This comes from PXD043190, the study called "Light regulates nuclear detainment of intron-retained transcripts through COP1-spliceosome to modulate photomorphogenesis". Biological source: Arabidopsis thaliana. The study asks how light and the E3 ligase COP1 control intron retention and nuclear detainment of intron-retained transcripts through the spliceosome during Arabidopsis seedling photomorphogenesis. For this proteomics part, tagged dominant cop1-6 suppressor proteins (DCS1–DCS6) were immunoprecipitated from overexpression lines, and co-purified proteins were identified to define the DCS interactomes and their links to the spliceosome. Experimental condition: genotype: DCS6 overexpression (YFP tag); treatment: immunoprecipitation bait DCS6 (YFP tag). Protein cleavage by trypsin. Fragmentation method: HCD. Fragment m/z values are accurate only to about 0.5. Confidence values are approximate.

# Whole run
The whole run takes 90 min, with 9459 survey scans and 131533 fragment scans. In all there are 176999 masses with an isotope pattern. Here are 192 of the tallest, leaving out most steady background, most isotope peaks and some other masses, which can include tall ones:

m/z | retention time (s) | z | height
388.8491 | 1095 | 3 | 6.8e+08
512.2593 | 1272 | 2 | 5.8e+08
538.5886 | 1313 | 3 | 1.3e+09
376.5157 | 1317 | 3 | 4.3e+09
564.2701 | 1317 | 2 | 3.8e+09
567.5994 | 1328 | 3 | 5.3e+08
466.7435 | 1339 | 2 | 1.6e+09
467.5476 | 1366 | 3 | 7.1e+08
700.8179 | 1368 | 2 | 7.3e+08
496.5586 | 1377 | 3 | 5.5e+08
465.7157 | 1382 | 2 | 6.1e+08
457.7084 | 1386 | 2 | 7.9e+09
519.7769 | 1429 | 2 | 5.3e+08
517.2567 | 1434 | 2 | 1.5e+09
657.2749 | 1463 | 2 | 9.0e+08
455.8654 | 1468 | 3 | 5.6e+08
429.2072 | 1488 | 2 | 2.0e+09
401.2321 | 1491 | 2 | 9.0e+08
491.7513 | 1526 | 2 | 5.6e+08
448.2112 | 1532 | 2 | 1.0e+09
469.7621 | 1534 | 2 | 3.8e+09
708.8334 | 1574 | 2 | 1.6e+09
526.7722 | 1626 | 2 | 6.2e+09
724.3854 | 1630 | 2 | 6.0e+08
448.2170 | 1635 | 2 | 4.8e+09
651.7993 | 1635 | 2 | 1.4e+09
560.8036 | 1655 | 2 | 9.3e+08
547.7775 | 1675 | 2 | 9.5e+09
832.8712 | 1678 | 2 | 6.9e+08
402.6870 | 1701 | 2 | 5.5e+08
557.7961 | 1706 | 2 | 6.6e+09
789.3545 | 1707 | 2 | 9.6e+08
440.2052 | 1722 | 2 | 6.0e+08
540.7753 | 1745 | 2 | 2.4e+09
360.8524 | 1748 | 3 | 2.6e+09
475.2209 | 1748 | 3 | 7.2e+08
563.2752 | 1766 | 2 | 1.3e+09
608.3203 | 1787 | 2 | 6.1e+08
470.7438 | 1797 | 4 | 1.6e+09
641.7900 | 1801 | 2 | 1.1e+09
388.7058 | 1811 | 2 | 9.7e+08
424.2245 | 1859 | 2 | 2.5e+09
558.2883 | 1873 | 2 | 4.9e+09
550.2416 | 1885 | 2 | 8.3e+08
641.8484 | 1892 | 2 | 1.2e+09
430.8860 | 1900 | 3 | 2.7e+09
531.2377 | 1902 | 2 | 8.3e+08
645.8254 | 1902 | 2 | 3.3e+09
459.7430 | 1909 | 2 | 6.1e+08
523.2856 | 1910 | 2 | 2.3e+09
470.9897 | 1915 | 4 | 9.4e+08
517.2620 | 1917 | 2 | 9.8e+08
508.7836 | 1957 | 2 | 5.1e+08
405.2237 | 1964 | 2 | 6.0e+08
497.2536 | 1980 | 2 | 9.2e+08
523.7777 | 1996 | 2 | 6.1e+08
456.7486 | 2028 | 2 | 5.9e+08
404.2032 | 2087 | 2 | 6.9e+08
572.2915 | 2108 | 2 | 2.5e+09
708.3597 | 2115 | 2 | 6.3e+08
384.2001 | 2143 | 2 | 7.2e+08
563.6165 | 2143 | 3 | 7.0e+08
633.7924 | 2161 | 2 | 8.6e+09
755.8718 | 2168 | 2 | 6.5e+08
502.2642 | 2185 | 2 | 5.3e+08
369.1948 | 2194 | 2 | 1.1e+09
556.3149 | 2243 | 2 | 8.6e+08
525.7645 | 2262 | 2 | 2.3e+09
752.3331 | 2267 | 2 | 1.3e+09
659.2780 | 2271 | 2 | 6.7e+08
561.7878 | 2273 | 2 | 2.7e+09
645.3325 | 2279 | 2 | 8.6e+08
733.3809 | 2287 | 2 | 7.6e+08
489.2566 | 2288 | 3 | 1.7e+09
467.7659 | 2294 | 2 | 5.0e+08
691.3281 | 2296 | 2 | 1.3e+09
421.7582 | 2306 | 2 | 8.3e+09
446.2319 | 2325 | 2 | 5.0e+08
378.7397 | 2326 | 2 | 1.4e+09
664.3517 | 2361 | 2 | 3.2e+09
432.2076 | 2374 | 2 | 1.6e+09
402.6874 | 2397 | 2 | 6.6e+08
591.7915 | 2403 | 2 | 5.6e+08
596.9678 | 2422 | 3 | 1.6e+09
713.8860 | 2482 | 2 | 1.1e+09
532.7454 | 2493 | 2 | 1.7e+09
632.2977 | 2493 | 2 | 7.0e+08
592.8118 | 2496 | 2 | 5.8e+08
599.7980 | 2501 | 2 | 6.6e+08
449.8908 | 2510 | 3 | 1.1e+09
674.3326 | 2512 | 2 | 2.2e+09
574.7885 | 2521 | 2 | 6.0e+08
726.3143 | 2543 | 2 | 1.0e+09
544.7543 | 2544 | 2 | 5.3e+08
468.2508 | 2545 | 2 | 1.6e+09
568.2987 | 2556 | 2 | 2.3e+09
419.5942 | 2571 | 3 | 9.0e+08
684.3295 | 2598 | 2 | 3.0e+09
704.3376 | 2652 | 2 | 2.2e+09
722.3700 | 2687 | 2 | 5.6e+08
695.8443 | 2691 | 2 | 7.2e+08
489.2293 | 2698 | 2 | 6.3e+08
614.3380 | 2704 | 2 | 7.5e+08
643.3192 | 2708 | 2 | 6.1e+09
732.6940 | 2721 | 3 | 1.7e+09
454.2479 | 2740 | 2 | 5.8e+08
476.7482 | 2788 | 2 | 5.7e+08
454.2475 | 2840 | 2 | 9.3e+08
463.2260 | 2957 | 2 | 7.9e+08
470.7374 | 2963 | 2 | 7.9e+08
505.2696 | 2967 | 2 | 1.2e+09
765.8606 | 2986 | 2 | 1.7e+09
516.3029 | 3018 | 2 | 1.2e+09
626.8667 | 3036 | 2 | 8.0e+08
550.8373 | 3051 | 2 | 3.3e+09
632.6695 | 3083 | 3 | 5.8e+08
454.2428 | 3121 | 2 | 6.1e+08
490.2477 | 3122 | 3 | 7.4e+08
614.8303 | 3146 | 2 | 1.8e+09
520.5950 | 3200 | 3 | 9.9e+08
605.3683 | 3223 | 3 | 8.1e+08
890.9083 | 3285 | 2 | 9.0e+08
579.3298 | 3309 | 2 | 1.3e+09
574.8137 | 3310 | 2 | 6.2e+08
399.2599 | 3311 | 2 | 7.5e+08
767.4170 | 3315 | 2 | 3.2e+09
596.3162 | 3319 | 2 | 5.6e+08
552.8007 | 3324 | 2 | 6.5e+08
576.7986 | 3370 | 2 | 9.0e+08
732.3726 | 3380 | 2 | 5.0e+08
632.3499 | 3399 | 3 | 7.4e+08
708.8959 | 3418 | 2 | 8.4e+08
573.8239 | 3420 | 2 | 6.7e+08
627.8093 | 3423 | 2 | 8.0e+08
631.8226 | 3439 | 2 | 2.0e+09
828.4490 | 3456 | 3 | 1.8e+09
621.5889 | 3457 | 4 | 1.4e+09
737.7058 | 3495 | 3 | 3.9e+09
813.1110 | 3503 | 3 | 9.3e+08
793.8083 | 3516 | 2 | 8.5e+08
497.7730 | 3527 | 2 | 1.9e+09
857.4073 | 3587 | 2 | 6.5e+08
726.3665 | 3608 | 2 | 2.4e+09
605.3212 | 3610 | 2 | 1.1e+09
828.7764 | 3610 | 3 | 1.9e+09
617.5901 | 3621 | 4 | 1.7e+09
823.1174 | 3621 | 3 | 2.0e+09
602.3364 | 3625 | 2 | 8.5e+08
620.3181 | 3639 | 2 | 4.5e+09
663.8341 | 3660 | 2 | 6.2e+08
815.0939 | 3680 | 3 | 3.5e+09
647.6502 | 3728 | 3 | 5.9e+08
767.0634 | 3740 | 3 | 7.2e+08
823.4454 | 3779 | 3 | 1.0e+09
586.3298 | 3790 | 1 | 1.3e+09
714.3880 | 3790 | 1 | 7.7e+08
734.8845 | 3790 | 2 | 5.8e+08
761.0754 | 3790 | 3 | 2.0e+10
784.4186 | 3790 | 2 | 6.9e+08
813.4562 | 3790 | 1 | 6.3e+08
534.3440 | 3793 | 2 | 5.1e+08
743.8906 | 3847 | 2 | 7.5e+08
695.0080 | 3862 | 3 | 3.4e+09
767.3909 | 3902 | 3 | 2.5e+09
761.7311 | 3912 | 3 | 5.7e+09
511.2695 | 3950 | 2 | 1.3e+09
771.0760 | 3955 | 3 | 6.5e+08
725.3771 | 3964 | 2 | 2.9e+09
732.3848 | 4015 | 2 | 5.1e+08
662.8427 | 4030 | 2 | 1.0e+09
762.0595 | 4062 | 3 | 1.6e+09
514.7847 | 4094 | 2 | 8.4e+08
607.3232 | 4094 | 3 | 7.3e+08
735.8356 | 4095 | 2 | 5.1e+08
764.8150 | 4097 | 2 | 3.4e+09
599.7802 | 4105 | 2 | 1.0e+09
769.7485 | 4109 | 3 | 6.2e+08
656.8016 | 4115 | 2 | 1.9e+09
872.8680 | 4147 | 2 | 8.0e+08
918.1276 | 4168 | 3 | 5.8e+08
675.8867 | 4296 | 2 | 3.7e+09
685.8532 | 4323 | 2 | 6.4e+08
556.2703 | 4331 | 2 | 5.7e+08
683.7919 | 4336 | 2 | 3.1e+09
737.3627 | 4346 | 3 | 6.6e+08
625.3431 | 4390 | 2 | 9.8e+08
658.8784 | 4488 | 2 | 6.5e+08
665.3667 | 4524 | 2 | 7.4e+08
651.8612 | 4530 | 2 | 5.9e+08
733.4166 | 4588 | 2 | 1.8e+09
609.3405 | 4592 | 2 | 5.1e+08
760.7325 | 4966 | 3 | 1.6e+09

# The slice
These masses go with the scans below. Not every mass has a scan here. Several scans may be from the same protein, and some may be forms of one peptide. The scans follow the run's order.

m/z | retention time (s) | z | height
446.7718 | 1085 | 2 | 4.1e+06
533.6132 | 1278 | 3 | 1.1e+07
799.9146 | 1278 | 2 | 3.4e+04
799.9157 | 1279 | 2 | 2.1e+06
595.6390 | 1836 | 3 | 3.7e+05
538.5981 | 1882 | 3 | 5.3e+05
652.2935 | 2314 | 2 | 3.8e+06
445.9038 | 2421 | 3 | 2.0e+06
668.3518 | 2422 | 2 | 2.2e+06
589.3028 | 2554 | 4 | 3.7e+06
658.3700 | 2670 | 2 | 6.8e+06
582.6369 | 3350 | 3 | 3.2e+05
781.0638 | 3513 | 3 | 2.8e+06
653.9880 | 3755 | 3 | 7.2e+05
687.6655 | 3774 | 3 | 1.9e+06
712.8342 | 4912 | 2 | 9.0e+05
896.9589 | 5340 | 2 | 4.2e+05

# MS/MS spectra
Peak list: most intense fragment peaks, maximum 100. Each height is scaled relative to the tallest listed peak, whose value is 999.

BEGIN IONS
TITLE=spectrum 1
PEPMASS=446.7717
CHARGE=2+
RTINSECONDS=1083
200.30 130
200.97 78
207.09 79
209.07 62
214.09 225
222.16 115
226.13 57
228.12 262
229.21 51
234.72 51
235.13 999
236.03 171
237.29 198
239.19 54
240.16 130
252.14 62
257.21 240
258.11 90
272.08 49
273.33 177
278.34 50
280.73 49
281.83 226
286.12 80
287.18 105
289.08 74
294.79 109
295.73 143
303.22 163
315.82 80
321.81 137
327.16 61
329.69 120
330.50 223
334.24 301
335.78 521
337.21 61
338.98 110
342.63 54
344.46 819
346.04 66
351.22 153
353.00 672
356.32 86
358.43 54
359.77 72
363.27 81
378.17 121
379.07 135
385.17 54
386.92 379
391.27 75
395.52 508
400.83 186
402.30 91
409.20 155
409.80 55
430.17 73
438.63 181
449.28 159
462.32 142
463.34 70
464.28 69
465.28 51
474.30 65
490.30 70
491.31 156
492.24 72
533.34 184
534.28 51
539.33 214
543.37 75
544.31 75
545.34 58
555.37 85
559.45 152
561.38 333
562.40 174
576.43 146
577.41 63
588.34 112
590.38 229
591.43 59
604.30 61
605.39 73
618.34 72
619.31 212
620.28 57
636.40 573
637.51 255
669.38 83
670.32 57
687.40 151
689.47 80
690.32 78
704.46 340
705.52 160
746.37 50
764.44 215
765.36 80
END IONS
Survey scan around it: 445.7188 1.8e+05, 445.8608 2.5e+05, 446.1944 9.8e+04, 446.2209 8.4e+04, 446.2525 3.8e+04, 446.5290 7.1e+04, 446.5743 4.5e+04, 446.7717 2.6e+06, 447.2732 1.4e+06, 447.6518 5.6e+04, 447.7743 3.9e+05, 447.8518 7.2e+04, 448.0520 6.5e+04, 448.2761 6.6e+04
Possible identities:
* KKPHVNIG: 99%
Ion assignments:
- 303.22: y3
- 402.30: y4
- 539.33: y5
- 636.40: y6
- 764.44: y7
- 257.21: b2
- 491.31: b4
- 590.38: b5
- 704.46: b6
- 353.00: b6^2
- 286.12: y3-NH3
- 619.31: y6-NH3
- 239.19: b2-H2O
- 240.16: b2-NH3
- 337.21: b3-NH3
- 474.30: b4-NH3
- 687.40: b6-NH3
- 591.43: b5 isotope
- 620.28: y6-NH3 isotope
- 637.51: y6 isotope
- 705.52: b6 isotope
- 765.36: y7 isotope

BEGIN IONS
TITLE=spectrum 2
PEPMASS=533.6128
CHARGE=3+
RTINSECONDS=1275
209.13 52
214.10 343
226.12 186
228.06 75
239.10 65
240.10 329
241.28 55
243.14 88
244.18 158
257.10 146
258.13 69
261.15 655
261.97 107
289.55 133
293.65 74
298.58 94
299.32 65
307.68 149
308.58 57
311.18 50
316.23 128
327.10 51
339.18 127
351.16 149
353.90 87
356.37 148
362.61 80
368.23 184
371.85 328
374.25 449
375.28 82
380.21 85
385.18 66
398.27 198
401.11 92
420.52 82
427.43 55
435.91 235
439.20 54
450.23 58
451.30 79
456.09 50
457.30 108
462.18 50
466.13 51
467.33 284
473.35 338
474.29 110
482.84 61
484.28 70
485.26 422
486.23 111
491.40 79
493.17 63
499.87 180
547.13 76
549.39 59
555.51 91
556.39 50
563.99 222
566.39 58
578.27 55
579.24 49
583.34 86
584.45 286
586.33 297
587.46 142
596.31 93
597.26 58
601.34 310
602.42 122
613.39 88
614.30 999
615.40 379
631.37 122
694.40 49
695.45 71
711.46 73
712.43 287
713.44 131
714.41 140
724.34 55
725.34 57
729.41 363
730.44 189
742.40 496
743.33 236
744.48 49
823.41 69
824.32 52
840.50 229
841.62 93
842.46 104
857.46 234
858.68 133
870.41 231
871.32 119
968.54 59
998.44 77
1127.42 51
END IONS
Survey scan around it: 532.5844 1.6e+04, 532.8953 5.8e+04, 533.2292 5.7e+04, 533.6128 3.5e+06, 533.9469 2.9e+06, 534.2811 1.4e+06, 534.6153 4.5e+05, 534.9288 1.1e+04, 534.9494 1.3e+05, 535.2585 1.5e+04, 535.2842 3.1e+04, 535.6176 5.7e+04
Possible identities:
* GRPSSEQQQQVINK: 99%
Ion assignments:
- 261.15: y2
- 374.25: y3
- 473.35: y4
- 601.34: y5
- 729.41: y6
- 857.46: y7
- 214.10: b2
- 311.18: b3
- 398.27: b4
- 485.26: b5
- 614.30: b6
- 307.68: b6^2
- 742.40: b7
- 371.85: b7^2
- 870.41: b8
- 435.91: b8^2
- 998.44: b9
- 499.87: b9^2
- 563.99: b10^2
- 613.39: b11^2
- 244.18: y2-NH3
- 583.34: y5-H2O
- 711.46: y6-H2O
- 712.43: y6-NH3
- 840.50: y7-NH3
- 968.54: y8-NH3
- 380.21: b4-H2O
- 467.33: b5-H2O
- 596.31: b6-H2O
- 724.34: b7-H2O
- 725.34: b7-NH3
- 457.30: a5
- 586.33: a6
- 243.14: y2-H2O or b5^2
- 375.28: y3 isotope
- 474.29: y4 isotope
- 486.23: b5 isotope
- 602.42: y5 isotope
- 615.40: b6 isotope
- 713.44: y6-NH3 isotope
- 730.44: y6 isotope
- 743.33: b7 isotope
- 841.62: y7-NH3 isotope
- 871.32: b8 isotope

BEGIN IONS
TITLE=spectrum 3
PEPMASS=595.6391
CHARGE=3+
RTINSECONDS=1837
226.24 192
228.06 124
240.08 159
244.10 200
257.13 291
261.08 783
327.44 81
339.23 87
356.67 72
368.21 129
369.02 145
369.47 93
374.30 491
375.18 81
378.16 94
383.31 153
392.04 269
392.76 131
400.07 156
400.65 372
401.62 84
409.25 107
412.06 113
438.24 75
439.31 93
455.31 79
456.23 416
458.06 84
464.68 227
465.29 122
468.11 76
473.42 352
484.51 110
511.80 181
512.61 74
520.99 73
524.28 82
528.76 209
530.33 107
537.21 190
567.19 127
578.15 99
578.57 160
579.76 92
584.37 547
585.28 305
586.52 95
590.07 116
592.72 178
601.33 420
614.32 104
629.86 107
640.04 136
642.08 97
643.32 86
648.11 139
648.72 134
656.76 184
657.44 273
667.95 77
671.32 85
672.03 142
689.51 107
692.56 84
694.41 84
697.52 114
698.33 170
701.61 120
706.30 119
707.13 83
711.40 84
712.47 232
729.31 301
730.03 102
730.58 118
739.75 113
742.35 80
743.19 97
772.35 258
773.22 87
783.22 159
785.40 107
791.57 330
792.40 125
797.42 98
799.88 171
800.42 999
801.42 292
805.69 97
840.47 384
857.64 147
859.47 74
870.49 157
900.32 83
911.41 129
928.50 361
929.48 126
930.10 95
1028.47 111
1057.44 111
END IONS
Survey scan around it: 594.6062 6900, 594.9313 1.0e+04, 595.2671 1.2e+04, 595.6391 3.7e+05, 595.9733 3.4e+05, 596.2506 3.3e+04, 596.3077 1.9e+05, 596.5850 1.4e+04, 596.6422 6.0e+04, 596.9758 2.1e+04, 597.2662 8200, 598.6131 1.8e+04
Compared with scan 2, this peptide measures about 186.08 Da heavier. Shared peaks include that scan's y2, y3, y4, y6 and y7. Shifted by that mass, divided by the ion's charge: that scan's b4 to 584.37 (b5 here), b5 to 671.32 (b6 here), b6^2 to 400.65 (b7^2 here), b7 to 928.50 (b8 here), b7^2 to 464.68 (b8^2 here).
Possible identities:
* WGRPSSEQQQQVINK: 99%
Ion assignments:
- 261.08: y2
- 374.30: y3
- 473.42: y4
- 729.31: y6
- 857.64: y7
- 799.88: y14^2
- 584.37: b5
- 671.32: b6
- 400.65: b7^2
- 928.50: b8
- 464.68: b8^2
- 528.76: b9^2
- 656.76: b11^2
- 706.30: b12^2
- 455.31: y4-H2O
- 601.33: y5 or y10^2
- 375.18: y3 isotope
- 929.48: b8 isotope

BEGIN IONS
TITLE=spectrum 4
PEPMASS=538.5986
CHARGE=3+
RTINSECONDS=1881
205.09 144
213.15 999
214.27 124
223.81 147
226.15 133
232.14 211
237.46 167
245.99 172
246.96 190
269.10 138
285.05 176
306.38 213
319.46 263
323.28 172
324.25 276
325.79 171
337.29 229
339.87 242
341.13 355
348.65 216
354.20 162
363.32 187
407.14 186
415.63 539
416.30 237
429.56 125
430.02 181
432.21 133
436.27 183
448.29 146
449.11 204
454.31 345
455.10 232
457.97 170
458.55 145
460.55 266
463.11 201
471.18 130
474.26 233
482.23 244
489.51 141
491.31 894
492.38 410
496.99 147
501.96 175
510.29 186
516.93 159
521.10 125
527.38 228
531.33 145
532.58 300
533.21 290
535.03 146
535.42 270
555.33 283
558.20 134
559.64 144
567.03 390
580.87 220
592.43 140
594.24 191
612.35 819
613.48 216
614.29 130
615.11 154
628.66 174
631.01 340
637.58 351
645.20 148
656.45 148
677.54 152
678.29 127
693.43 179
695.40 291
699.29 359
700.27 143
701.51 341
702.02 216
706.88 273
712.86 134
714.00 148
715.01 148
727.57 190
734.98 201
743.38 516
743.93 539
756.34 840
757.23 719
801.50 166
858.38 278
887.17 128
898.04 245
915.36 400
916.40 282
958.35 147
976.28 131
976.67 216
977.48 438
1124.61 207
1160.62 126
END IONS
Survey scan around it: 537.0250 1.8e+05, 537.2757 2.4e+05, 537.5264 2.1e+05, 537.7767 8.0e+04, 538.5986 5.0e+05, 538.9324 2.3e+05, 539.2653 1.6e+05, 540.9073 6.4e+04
Possible identities:
* KGPAHFGYGSGTLQGH: 99%
Ion assignments:
- 213.15: y2
- 341.13: y3
- 454.31: y4
- 555.33: y5
- 612.35: y6
- 699.29: y7
- 756.34: y8
- 631.01: y12^2
- 743.38: y15^2
- 354.20: b4
- 491.31: b5
- 695.40: b7
- 858.38: b8
- 430.02: b8^2
- 915.36: b9
- 458.55: b9^2
- 501.96: b10^2
- 1160.62: b12
- 580.87: b12^2
- 637.58: b13^2
- 701.51: b14^2
- 436.27: y4-H2O
- 474.26: b5-NH3
- 613.48: y6 isotope
- 700.27: y7 isotope
- 916.40: b9 isotope

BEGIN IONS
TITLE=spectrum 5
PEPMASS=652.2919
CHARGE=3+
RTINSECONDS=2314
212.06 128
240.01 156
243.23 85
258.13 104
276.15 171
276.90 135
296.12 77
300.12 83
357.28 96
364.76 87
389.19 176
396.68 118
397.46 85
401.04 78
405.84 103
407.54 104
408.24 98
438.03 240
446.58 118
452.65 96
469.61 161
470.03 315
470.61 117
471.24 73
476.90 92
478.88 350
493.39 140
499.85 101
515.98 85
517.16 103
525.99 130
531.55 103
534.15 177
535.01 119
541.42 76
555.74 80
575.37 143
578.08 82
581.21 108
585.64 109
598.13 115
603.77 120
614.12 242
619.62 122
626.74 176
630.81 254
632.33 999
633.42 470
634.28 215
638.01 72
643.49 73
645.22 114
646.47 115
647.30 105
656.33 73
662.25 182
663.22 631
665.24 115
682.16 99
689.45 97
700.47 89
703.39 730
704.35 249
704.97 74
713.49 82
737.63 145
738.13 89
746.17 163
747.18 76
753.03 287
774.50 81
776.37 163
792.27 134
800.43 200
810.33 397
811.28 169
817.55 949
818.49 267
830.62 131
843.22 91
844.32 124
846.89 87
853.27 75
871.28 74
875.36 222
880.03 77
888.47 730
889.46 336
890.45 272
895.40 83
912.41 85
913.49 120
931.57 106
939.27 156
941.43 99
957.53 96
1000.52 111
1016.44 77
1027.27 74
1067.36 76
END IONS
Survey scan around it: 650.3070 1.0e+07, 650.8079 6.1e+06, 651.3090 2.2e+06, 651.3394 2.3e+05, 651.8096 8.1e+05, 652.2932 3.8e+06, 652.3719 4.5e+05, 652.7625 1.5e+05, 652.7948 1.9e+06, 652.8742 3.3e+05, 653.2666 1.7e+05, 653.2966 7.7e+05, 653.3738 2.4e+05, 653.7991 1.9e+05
Possible identities:
* KM[Oxidation]EEEM[Oxidation]EQANAGWLTR: 99%
Ion assignments:
- 389.19: y3
- 575.37: y4
- 632.33: y5
- 703.39: y6
- 817.55: y7
- 888.47: y8
- 1016.44: y9
- 663.22: b5
- 810.33: b6
- 405.84: b6^2
- 939.27: b7
- 470.03: b7^2
- 1067.36: b8
- 626.74: b10^2
- 662.25: b11^2
- 800.43: y7-NH3
- 638.01: y11-H2O^2
- 517.16: b4-NH3
- 645.22: b5-H2O
- 792.27: b6-H2O
- 258.13: b2-H2O or y2-H2O
- 276.15: y2 or b2
- 534.15: b4 or b8^2
- 633.42: y5 isotope
- 704.35: y6 isotope
- 811.28: b6 isotope
- 818.49: y7 isotope
- 889.46: y8 isotope

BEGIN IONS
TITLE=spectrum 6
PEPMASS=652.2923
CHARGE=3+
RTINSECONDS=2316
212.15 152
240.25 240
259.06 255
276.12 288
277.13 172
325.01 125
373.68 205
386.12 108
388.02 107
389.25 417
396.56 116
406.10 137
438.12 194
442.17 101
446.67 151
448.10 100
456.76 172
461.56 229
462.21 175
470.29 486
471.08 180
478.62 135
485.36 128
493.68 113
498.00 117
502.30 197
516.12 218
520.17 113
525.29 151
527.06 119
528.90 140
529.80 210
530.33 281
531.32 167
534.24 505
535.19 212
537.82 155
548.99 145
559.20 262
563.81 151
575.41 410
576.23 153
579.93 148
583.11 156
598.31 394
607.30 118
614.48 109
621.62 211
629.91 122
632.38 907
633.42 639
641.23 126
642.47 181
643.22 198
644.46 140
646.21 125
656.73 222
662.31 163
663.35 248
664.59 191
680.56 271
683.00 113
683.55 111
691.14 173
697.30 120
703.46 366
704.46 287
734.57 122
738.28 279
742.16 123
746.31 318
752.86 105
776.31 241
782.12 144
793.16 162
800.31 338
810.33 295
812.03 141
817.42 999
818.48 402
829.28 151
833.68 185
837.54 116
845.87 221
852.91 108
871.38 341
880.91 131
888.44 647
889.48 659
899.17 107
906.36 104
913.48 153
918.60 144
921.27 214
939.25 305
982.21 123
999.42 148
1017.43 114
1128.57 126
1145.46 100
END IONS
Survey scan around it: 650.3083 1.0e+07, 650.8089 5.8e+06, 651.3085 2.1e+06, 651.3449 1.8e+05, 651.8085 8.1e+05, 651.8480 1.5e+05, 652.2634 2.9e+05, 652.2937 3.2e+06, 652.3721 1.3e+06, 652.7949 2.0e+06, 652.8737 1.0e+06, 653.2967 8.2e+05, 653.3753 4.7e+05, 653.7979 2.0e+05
Same precursor as scan 5 and at about the same time. The peaks in common include that scan's b7^2, b11^2, y3, y4, y5, y6, y7 and y8.
Possible identities:
* KM[Oxidation]EEEM[Oxidation]EQANAGWLTR: 99%
Ion assignments:
- 389.25: y3
- 575.41: y4
- 632.38: y5
- 703.46: y6
- 817.42: y7
- 888.44: y8
- 663.35: b5
- 810.33: b6
- 939.25: b7
- 470.29: b7^2
- 662.31: b11^2
- 276.12: b2 or y2
- 534.24: b4 or b8^2
- 576.23: y4 isotope
- 818.48: y7 isotope

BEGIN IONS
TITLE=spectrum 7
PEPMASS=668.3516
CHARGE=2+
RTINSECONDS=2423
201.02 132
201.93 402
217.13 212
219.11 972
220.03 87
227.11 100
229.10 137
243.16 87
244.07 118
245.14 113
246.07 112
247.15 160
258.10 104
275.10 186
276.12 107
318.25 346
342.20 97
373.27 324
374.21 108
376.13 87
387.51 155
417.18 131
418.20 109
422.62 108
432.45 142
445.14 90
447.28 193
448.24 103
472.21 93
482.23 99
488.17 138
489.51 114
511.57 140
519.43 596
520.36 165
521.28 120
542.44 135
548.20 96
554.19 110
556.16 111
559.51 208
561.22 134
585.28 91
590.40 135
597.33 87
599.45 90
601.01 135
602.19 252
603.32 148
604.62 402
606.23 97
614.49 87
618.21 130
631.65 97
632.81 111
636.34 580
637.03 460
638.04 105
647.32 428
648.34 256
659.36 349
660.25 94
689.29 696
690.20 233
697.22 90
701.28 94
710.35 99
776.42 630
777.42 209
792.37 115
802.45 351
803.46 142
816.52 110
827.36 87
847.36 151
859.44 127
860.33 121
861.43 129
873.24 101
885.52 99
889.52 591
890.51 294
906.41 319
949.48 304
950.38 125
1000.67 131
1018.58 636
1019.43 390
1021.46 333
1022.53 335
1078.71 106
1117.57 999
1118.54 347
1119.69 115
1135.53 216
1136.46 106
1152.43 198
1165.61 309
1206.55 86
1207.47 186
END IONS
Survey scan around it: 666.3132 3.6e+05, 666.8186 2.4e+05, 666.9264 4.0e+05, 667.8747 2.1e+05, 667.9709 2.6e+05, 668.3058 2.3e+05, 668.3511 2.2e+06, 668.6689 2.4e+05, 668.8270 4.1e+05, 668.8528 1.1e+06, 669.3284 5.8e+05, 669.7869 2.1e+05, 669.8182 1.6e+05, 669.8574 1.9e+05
Possible identities:
* AM[Oxidation]VELEGAPFKK: 99%
Ion assignments:
- 275.10: y2
- 519.43: y4
- 590.40: y5
- 647.32: y6
- 776.42: y7
- 889.52: y8
- 1018.58: y9
- 1117.57: y10
- 559.51: y10^2
- 632.81: y11^2
- 219.11: b2
- 318.25: b3
- 447.28: b4
- 689.29: b6
- 201.02: b2-H2O
- 659.36: precursor-H2O^2
- 520.36: y4 isotope
- 690.20: b6 isotope
- 777.42: y7 isotope
- 890.51: y8 isotope
- 1019.43: y9 isotope
- 1118.54: y10 isotope

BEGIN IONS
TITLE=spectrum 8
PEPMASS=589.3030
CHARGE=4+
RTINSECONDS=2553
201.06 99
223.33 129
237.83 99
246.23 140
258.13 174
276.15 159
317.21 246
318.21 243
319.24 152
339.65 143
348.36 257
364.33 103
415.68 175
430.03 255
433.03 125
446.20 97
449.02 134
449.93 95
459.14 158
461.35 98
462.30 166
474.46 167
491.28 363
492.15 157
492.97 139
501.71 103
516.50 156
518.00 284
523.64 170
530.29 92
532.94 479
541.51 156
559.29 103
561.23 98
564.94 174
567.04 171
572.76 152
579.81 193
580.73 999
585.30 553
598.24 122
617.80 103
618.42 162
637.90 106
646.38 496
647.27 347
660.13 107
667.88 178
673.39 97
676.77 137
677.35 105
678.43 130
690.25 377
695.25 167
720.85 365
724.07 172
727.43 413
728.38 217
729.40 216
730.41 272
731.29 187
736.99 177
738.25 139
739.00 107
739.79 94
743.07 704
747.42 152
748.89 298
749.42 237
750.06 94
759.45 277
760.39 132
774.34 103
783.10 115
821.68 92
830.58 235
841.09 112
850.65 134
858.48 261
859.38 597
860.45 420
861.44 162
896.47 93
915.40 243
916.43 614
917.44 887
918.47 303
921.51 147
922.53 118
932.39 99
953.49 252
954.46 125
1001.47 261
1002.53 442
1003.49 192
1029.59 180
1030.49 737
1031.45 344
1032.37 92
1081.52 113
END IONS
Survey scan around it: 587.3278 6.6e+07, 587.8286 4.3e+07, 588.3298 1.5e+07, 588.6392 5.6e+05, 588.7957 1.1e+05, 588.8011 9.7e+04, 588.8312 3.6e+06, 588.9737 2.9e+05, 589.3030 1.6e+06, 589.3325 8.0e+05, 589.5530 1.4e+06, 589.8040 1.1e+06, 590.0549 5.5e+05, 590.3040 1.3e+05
Relative to scan 4, this peptide measures about 740.41 Da heavier. Shared peaks include that scan's b5, b8, b9 and b12^2. Shifted by that mass: scan 4's y2 to 953.49 (y9 here), y3 to 1081.52 (y10 here).
Possible identities:
* KGPAHFGYGSGTLQGHLLAGEEK: 99%
Ion assignments:
- 276.15: y2
- 462.30: y4
- 646.38: y6
- 759.45: y7
- 896.47: y8
- 953.49: y9
- 1081.52: y10
- 748.89: y15^2
- 830.58: y16^2
- 859.38: y17^2
- 743.07: y22^3
- 491.28: b5
- 246.23: b5^2
- 858.48: b8
- 915.40: b9
- 1002.53: b10
- 530.29: b11^2
- 580.73: b12^2
- 532.94: b16^3
- 258.13: y2-H2O
- 677.35: b7-H2O or y13^2
- 720.85: y14^2 or b15-H2O^2
- 492.15: b5 isotope
- 760.39: y7 isotope
- 954.46: y9 isotope
- 1003.49: b10 isotope

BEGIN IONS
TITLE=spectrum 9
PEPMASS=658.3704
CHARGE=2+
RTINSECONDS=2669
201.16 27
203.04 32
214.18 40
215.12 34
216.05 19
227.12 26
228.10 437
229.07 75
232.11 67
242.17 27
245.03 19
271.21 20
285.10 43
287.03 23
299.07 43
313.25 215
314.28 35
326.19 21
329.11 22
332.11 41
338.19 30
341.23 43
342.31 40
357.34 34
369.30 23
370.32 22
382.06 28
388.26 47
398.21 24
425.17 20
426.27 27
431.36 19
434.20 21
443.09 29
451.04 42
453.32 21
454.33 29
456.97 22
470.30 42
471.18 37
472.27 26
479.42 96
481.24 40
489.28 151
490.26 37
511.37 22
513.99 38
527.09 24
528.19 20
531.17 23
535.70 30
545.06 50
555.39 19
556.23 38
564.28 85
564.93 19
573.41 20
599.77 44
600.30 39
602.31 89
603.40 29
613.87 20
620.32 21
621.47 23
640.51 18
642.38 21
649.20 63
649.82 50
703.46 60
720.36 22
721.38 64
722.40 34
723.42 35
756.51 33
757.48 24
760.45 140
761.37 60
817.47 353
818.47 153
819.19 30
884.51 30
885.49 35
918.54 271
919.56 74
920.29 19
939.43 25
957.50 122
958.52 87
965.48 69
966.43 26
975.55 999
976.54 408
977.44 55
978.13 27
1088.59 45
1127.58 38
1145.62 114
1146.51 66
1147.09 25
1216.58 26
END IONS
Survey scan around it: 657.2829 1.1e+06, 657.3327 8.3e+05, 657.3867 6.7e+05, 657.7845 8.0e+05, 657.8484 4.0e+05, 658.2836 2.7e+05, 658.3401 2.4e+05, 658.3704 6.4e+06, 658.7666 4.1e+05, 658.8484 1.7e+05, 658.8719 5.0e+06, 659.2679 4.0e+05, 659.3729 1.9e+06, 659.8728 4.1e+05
Possible identities:
* VAGIGTGGTITGVGR: 99%
Ion assignments:
- 232.11: y2
- 388.26: y4
- 489.28: y5
- 602.31: y6
- 703.46: y7
- 760.45: y8
- 817.47: y9
- 918.54: y10
- 975.55: y11
- 1088.59: y12
- 1145.62: y13
- 1216.58: y14
- 228.10: b3
- 341.23: b4
- 398.21: b5
- 556.23: b7
- 214.18: y2-H2O
- 479.42: y11-H2O^2
- 1127.58: y13-H2O
- 564.28: y13-H2O^2
- 481.24: b6-H2O
- 313.25: a4 or y3-H2O
- 957.50: y11-H2O or a12
- 490.26: y5 isotope
- 603.40: y6 isotope
- 761.37: y8 isotope
- 818.47: y9 isotope
- 919.56: y10 isotope
- 976.54: y11 isotope
- 1146.51: y13 isotope

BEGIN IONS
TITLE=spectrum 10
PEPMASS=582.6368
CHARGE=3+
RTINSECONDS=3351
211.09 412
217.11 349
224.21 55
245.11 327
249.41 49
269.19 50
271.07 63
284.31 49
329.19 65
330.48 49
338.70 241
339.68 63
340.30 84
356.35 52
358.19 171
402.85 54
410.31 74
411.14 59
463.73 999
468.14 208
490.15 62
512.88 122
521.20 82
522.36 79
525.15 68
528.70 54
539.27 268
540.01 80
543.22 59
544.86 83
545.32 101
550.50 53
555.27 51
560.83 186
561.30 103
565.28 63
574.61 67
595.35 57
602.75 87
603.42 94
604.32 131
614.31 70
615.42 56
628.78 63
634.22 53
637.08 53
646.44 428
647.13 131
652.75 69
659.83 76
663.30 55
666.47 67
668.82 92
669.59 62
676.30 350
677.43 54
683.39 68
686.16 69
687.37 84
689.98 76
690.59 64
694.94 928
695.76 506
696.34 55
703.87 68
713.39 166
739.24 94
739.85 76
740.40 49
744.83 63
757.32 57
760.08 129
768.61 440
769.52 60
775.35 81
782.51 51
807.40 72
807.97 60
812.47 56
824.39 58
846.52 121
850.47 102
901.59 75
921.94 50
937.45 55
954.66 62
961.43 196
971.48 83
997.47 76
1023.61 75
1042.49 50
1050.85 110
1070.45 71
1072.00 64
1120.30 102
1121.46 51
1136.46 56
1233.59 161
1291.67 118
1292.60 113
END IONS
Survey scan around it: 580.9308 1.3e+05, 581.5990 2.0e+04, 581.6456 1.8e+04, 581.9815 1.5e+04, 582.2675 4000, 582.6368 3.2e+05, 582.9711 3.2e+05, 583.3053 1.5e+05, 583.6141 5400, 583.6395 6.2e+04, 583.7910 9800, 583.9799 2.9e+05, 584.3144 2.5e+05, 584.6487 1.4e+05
Possible identities:
* LPFPSGSVDAVHAGAALH: 99%
Ion assignments:
- 269.19: y2
- 340.30: y3
- 468.14: y5
- 539.27: y6
- 676.30: y7
- 338.70: y7^2
- 775.35: y8
- 846.52: y9
- 961.43: y10
- 602.75: y13^2
- 1291.67: y14
- 646.44: y14^2
- 694.94: y15^2
- 463.73: y15^3
- 768.61: y16^2
- 512.88: y16^3
- 544.86: y17^3
- 211.09: b2
- 358.19: b3
- 971.48: b10
- 1070.45: b11
- 604.32: b12^2
- 668.82: b14^2
- 703.87: b15^2
- 739.24: b16^2
- 521.20: y6-H2O
- 677.43: y7 isotope
- 1292.60: y14 isotope

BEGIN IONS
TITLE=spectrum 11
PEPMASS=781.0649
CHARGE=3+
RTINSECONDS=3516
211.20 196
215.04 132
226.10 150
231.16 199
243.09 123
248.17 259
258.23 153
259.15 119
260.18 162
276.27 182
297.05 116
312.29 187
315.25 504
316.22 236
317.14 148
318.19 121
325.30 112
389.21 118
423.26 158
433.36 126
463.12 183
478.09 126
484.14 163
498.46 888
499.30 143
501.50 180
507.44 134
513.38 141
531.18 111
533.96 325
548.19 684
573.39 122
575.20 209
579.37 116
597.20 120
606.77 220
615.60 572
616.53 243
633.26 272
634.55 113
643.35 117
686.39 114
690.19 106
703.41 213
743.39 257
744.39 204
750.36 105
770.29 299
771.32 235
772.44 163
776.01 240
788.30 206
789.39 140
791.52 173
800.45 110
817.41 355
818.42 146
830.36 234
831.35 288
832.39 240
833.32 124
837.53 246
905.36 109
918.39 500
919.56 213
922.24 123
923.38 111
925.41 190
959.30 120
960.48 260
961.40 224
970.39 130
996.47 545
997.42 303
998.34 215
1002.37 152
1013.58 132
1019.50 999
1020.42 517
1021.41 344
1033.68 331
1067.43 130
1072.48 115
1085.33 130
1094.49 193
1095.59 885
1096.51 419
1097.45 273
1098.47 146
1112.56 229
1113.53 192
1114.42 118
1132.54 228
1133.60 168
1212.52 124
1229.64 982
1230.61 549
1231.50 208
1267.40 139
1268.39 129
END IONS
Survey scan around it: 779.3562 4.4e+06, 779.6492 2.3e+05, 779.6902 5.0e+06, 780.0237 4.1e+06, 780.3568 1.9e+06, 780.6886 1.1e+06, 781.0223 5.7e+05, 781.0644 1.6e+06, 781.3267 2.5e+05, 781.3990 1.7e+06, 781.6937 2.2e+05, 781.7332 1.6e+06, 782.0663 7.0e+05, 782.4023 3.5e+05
Possible identities:
* QFFIDHPGAVPITTNQGEELK: 99%
Ion assignments:
- 260.18: y2
- 389.21: y3
- 575.20: y5
- 703.41: y6
- 817.41: y7
- 918.39: y8
- 1019.50: y9
- 1132.54: y10
- 1229.64: y11
- 615.60: y11^2
- 1033.68: y19^2
- 276.27: b2
- 423.26: b3
- 788.30: b6
- 1013.58: b9
- 507.44: b9^2
- 1112.56: b10
- 633.26: b5-H2O
- 925.41: b8-NH3
- 996.47: b9-NH3
- 248.17: a2
- 818.42: y7 isotope
- 919.56: y8 isotope
- 997.42: b9-NH3 isotope
- 1020.42: y9 isotope
- 1113.53: b10 isotope
- 1133.60: y10 isotope
- 1230.61: y11 isotope

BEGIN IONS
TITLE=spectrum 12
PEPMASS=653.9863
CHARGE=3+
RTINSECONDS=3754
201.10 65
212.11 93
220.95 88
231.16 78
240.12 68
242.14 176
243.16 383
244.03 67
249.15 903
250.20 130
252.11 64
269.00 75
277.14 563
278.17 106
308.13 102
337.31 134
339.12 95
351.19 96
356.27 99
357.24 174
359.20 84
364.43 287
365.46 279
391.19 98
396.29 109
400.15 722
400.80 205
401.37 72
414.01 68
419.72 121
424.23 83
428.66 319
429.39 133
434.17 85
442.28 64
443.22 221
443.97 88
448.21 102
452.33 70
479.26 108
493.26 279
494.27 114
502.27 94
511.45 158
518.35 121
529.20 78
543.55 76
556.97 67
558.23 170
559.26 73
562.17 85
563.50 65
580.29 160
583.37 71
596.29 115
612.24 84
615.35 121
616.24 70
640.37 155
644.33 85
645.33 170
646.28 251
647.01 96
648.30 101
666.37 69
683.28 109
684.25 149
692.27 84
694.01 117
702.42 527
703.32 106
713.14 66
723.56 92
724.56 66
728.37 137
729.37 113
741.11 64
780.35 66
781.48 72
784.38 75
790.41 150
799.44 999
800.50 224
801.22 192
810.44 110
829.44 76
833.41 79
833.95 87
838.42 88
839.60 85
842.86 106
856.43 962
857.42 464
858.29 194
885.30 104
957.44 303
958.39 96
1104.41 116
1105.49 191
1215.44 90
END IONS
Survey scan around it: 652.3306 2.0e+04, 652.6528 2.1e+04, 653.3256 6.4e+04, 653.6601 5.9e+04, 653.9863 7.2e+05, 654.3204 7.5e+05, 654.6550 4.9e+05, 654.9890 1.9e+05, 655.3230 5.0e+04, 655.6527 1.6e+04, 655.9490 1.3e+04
Possible identities:
* YISPGPIQFTGPGSDSLSH: 99%
Ion assignments:
- 243.16: y2
- 356.27: y3
- 443.22: y4
- 558.23: y5
- 645.33: y6
- 702.42: y7
- 799.44: y8
- 400.15: y8^2
- 856.43: y9
- 428.66: y9^2
- 957.44: y10
- 479.26: y10^2
- 277.14: b2
- 518.35: b5
- 615.35: b6
- 728.37: b7
- 502.27: b9^2
- 781.48: y8-H2O
- 833.41: y17-H2O^2
- 249.15: a2
- 838.42: y9-H2O or b8-H2O
- 648.30: precursor-H2O^3
- 559.26: y5 isotope
- 703.32: y7 isotope
- 800.50: y8 isotope
- 857.42: y9 isotope
- 958.39: y10 isotope

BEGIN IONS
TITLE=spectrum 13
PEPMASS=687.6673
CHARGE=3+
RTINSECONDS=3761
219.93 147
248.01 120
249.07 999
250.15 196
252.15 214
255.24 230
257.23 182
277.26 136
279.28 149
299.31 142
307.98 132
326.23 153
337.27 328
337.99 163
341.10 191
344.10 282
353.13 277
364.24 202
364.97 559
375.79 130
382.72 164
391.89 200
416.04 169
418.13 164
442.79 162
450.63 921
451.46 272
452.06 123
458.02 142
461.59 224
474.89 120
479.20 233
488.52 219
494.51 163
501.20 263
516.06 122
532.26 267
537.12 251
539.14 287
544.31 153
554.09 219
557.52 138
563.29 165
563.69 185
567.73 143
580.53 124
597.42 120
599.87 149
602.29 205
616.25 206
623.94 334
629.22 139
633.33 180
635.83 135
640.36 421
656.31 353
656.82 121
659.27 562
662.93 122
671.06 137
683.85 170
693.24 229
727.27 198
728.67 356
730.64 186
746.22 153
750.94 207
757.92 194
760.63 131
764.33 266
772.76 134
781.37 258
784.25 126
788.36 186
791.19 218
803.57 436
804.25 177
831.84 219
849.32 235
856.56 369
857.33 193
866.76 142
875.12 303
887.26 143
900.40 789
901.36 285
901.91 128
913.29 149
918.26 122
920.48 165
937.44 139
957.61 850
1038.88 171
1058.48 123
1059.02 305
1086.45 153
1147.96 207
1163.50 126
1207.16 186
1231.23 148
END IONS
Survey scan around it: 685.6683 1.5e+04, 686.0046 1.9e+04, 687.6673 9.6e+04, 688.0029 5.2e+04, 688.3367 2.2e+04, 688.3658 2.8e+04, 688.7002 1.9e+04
Compared with scan 12, this peptide measures about 101.04 Da heavier. Recurring here: scan 12's b2 and b7. Shifted by that mass: scan 12's y2 to 344.10 (y3 here), y4 to 544.31 (y5 here), y5 to 659.27 (y6 here), y6 to 746.22 (y7 here), y7 to 803.57 (y8 here).
Possible identities:
* YISPGPIQFTGPGSDSLSHT: 99%
Ion assignments:
- 257.23: y2
- 344.10: y3
- 544.31: y5
- 659.27: y6
- 746.22: y7
- 803.57: y8
- 900.40: y9
- 957.61: y10
- 1058.48: y11
- 772.76: y15^2
- 277.26: b2
- 364.24: b3
- 728.67: b7
- 364.97: b7^2
- 856.56: b8
- 597.42: b6-H2O
- 249.07: a2
- 901.36: y9 isotope

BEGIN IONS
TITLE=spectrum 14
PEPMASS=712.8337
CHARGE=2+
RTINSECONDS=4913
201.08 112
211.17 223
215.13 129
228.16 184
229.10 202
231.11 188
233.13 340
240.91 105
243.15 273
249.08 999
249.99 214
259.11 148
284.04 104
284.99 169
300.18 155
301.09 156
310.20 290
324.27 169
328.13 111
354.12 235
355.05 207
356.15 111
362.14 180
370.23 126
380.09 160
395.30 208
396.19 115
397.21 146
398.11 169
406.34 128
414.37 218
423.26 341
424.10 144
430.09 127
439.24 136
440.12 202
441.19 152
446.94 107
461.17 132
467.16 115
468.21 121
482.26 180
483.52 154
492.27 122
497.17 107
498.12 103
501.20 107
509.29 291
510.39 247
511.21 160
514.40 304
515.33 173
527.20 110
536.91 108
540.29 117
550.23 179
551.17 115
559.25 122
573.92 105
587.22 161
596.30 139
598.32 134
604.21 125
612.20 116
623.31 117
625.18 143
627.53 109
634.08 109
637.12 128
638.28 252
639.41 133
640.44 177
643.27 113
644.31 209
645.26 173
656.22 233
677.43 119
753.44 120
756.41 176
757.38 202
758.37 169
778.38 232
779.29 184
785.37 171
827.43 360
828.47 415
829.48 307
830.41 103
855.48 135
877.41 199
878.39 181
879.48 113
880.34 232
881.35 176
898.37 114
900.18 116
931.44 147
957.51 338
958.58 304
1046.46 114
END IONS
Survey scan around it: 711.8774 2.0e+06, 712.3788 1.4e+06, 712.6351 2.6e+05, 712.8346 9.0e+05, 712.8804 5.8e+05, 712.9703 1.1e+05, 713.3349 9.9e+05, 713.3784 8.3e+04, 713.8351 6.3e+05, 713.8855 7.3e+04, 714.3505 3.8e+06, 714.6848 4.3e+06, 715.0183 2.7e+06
Possible identities:
* LNGELLEEFMTE: 99%
Ion assignments:
- 249.08: y2
- 380.09: y3
- 656.22: y5
- 785.37: y6
- 228.16: b2
- 284.99: b3
- 640.44: b6
- 211.17: b2-NH3
- 397.21: b4-NH3
- 509.29: b5-H2O
- 623.31: b6-NH3
- 527.20: y4 or b5
- 880.34: b8-H2O or y7-H2O
- 898.37: y7 or b8

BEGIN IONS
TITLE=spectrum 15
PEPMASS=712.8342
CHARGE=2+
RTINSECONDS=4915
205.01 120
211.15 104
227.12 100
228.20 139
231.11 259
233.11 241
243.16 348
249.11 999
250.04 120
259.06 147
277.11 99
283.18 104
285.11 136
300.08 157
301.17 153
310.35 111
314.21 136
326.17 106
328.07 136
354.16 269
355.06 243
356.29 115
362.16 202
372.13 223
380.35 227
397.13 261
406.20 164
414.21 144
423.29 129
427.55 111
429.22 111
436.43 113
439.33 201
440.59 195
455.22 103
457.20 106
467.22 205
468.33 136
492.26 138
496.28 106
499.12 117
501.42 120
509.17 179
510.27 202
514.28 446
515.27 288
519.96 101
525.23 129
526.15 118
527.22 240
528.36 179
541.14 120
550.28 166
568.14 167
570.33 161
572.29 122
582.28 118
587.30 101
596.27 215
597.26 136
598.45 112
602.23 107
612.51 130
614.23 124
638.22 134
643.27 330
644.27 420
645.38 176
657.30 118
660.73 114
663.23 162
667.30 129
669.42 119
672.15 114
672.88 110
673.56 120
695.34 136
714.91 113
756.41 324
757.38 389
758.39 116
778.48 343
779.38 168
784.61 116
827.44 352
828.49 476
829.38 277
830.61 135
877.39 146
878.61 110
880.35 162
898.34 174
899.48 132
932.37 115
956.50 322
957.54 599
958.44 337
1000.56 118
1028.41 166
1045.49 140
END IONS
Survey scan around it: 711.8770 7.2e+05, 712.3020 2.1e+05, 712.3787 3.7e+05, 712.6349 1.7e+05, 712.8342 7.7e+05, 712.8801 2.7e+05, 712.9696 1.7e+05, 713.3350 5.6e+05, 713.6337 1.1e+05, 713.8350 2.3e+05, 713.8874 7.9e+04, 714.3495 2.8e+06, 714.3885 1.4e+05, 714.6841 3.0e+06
The same precursor as scan 14 and at about the same time. Shared peaks include scan 14's b2, b3, y2 and y3.
Possible identities:
* LNGELLEEFMTE: 98%
Ion assignments:
- 249.11: y2
- 380.35: y3
- 228.20: b2
- 285.11: b3
- 414.21: b4
- 1045.49: b9
- 211.15: b2-NH3
- 397.13: b4-NH3
- 510.27: b5-NH3
- 509.17: b5-H2O or y4-H2O
- 527.22: y4 or b5
- 880.35: b8-H2O or y7-H2O
- 898.34: y7 or b8

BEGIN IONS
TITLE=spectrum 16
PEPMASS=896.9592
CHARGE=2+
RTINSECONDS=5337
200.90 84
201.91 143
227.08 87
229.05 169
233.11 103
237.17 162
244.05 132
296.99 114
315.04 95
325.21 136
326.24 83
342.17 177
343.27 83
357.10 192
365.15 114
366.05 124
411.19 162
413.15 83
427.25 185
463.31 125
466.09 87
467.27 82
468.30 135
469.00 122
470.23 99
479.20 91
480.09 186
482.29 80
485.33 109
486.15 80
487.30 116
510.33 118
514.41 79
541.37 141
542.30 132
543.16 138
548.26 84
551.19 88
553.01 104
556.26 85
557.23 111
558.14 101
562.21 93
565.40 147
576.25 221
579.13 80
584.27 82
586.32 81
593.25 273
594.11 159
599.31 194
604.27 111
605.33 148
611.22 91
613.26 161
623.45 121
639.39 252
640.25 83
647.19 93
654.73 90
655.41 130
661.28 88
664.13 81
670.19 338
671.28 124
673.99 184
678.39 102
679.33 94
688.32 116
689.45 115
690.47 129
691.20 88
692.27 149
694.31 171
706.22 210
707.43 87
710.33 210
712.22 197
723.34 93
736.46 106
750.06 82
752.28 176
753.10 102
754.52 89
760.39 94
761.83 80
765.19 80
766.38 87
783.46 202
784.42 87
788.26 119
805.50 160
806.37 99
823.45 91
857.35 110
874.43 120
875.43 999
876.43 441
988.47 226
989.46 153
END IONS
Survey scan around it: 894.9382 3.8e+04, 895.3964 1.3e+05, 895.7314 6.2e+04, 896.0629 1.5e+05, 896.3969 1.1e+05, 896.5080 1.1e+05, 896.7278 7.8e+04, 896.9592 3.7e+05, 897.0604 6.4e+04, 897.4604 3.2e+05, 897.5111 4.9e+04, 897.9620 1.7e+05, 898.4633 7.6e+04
Possible identities:
* NSYDLIVLPGGLGGAEAF: 99%
Ion assignments:
- 237.17: y2
- 551.19: y6
- 875.43: y10
- 988.47: y11
- 365.15: b3
- 480.09: b4
- 593.25: b5
- 805.50: b7
- 760.39: y9-H2O
- 576.25: b5-NH3
- 688.32: b6-H2O
- 806.37: b7 isotope
- 876.43: y10 isotope
- 989.46: y11 isotope

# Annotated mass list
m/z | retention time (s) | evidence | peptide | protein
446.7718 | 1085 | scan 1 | KKPHVNIG | TUFA
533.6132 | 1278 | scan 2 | GRPSSEQQQQVINK | At2g17695
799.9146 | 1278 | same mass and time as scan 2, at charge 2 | GRPSSEQQQQVINK | At2g17695
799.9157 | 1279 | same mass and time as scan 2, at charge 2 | GRPSSEQQQQVINK | At2g17695
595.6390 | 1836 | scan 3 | WGRPSSEQQQQVINK | At2g17695
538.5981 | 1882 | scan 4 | KGPAHFGYGSGTLQGH | At2g17695
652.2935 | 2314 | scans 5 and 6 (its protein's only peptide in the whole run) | KM[Oxidation]EEEM[Oxidation]EQANAGWLTR | PIRL9 (rests on one peptide)
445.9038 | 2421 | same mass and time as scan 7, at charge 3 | AM[Oxidation]VELEGAPFKK | PFP-BETA1 (or a close relative)
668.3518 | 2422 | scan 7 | AM[Oxidation]VELEGAPFKK | PFP-BETA1 (or a close relative)
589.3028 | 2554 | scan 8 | KGPAHFGYGSGTLQGHLLAGEEK | At2g17695
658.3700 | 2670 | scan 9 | VAGIGTGGTITGVGR | OASB (or a close relative)
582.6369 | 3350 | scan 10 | LPFPSGSVDAVHAGAALH | At2g41040
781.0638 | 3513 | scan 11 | QFFIDHPGAVPITTNQGEELK | ARAC5 (or a close relative)
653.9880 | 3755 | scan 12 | YISPGPIQFTGPGSDSLSH | PFP-BETA1
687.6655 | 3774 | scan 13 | YISPGPIQFTGPGSDSLSHT | PFP-BETA1
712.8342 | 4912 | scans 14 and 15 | LNGELLEEFMTE | MPPalpha1
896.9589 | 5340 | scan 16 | NSYDLIVLPGGLGGAEAF | DJ1B

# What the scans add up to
- Scans 2, 3, 4 and 8: 4 peptides of UPF0548 protein At2g17695 (At2g17695, Q8GXB1). These scans cover residues 6-20 and 128-150 of its 205 residues.
- Scans 7, 12 and 13: 3 peptides of Pyrophosphate--fructose 6-phosphate 1-phosphotransferase subunit beta 1 (PFP-BETA1, Q8W4M5). These scans cover residues 514-525 and 539-558 of its 566 residues. 1 of the peptides could also come from a close relative.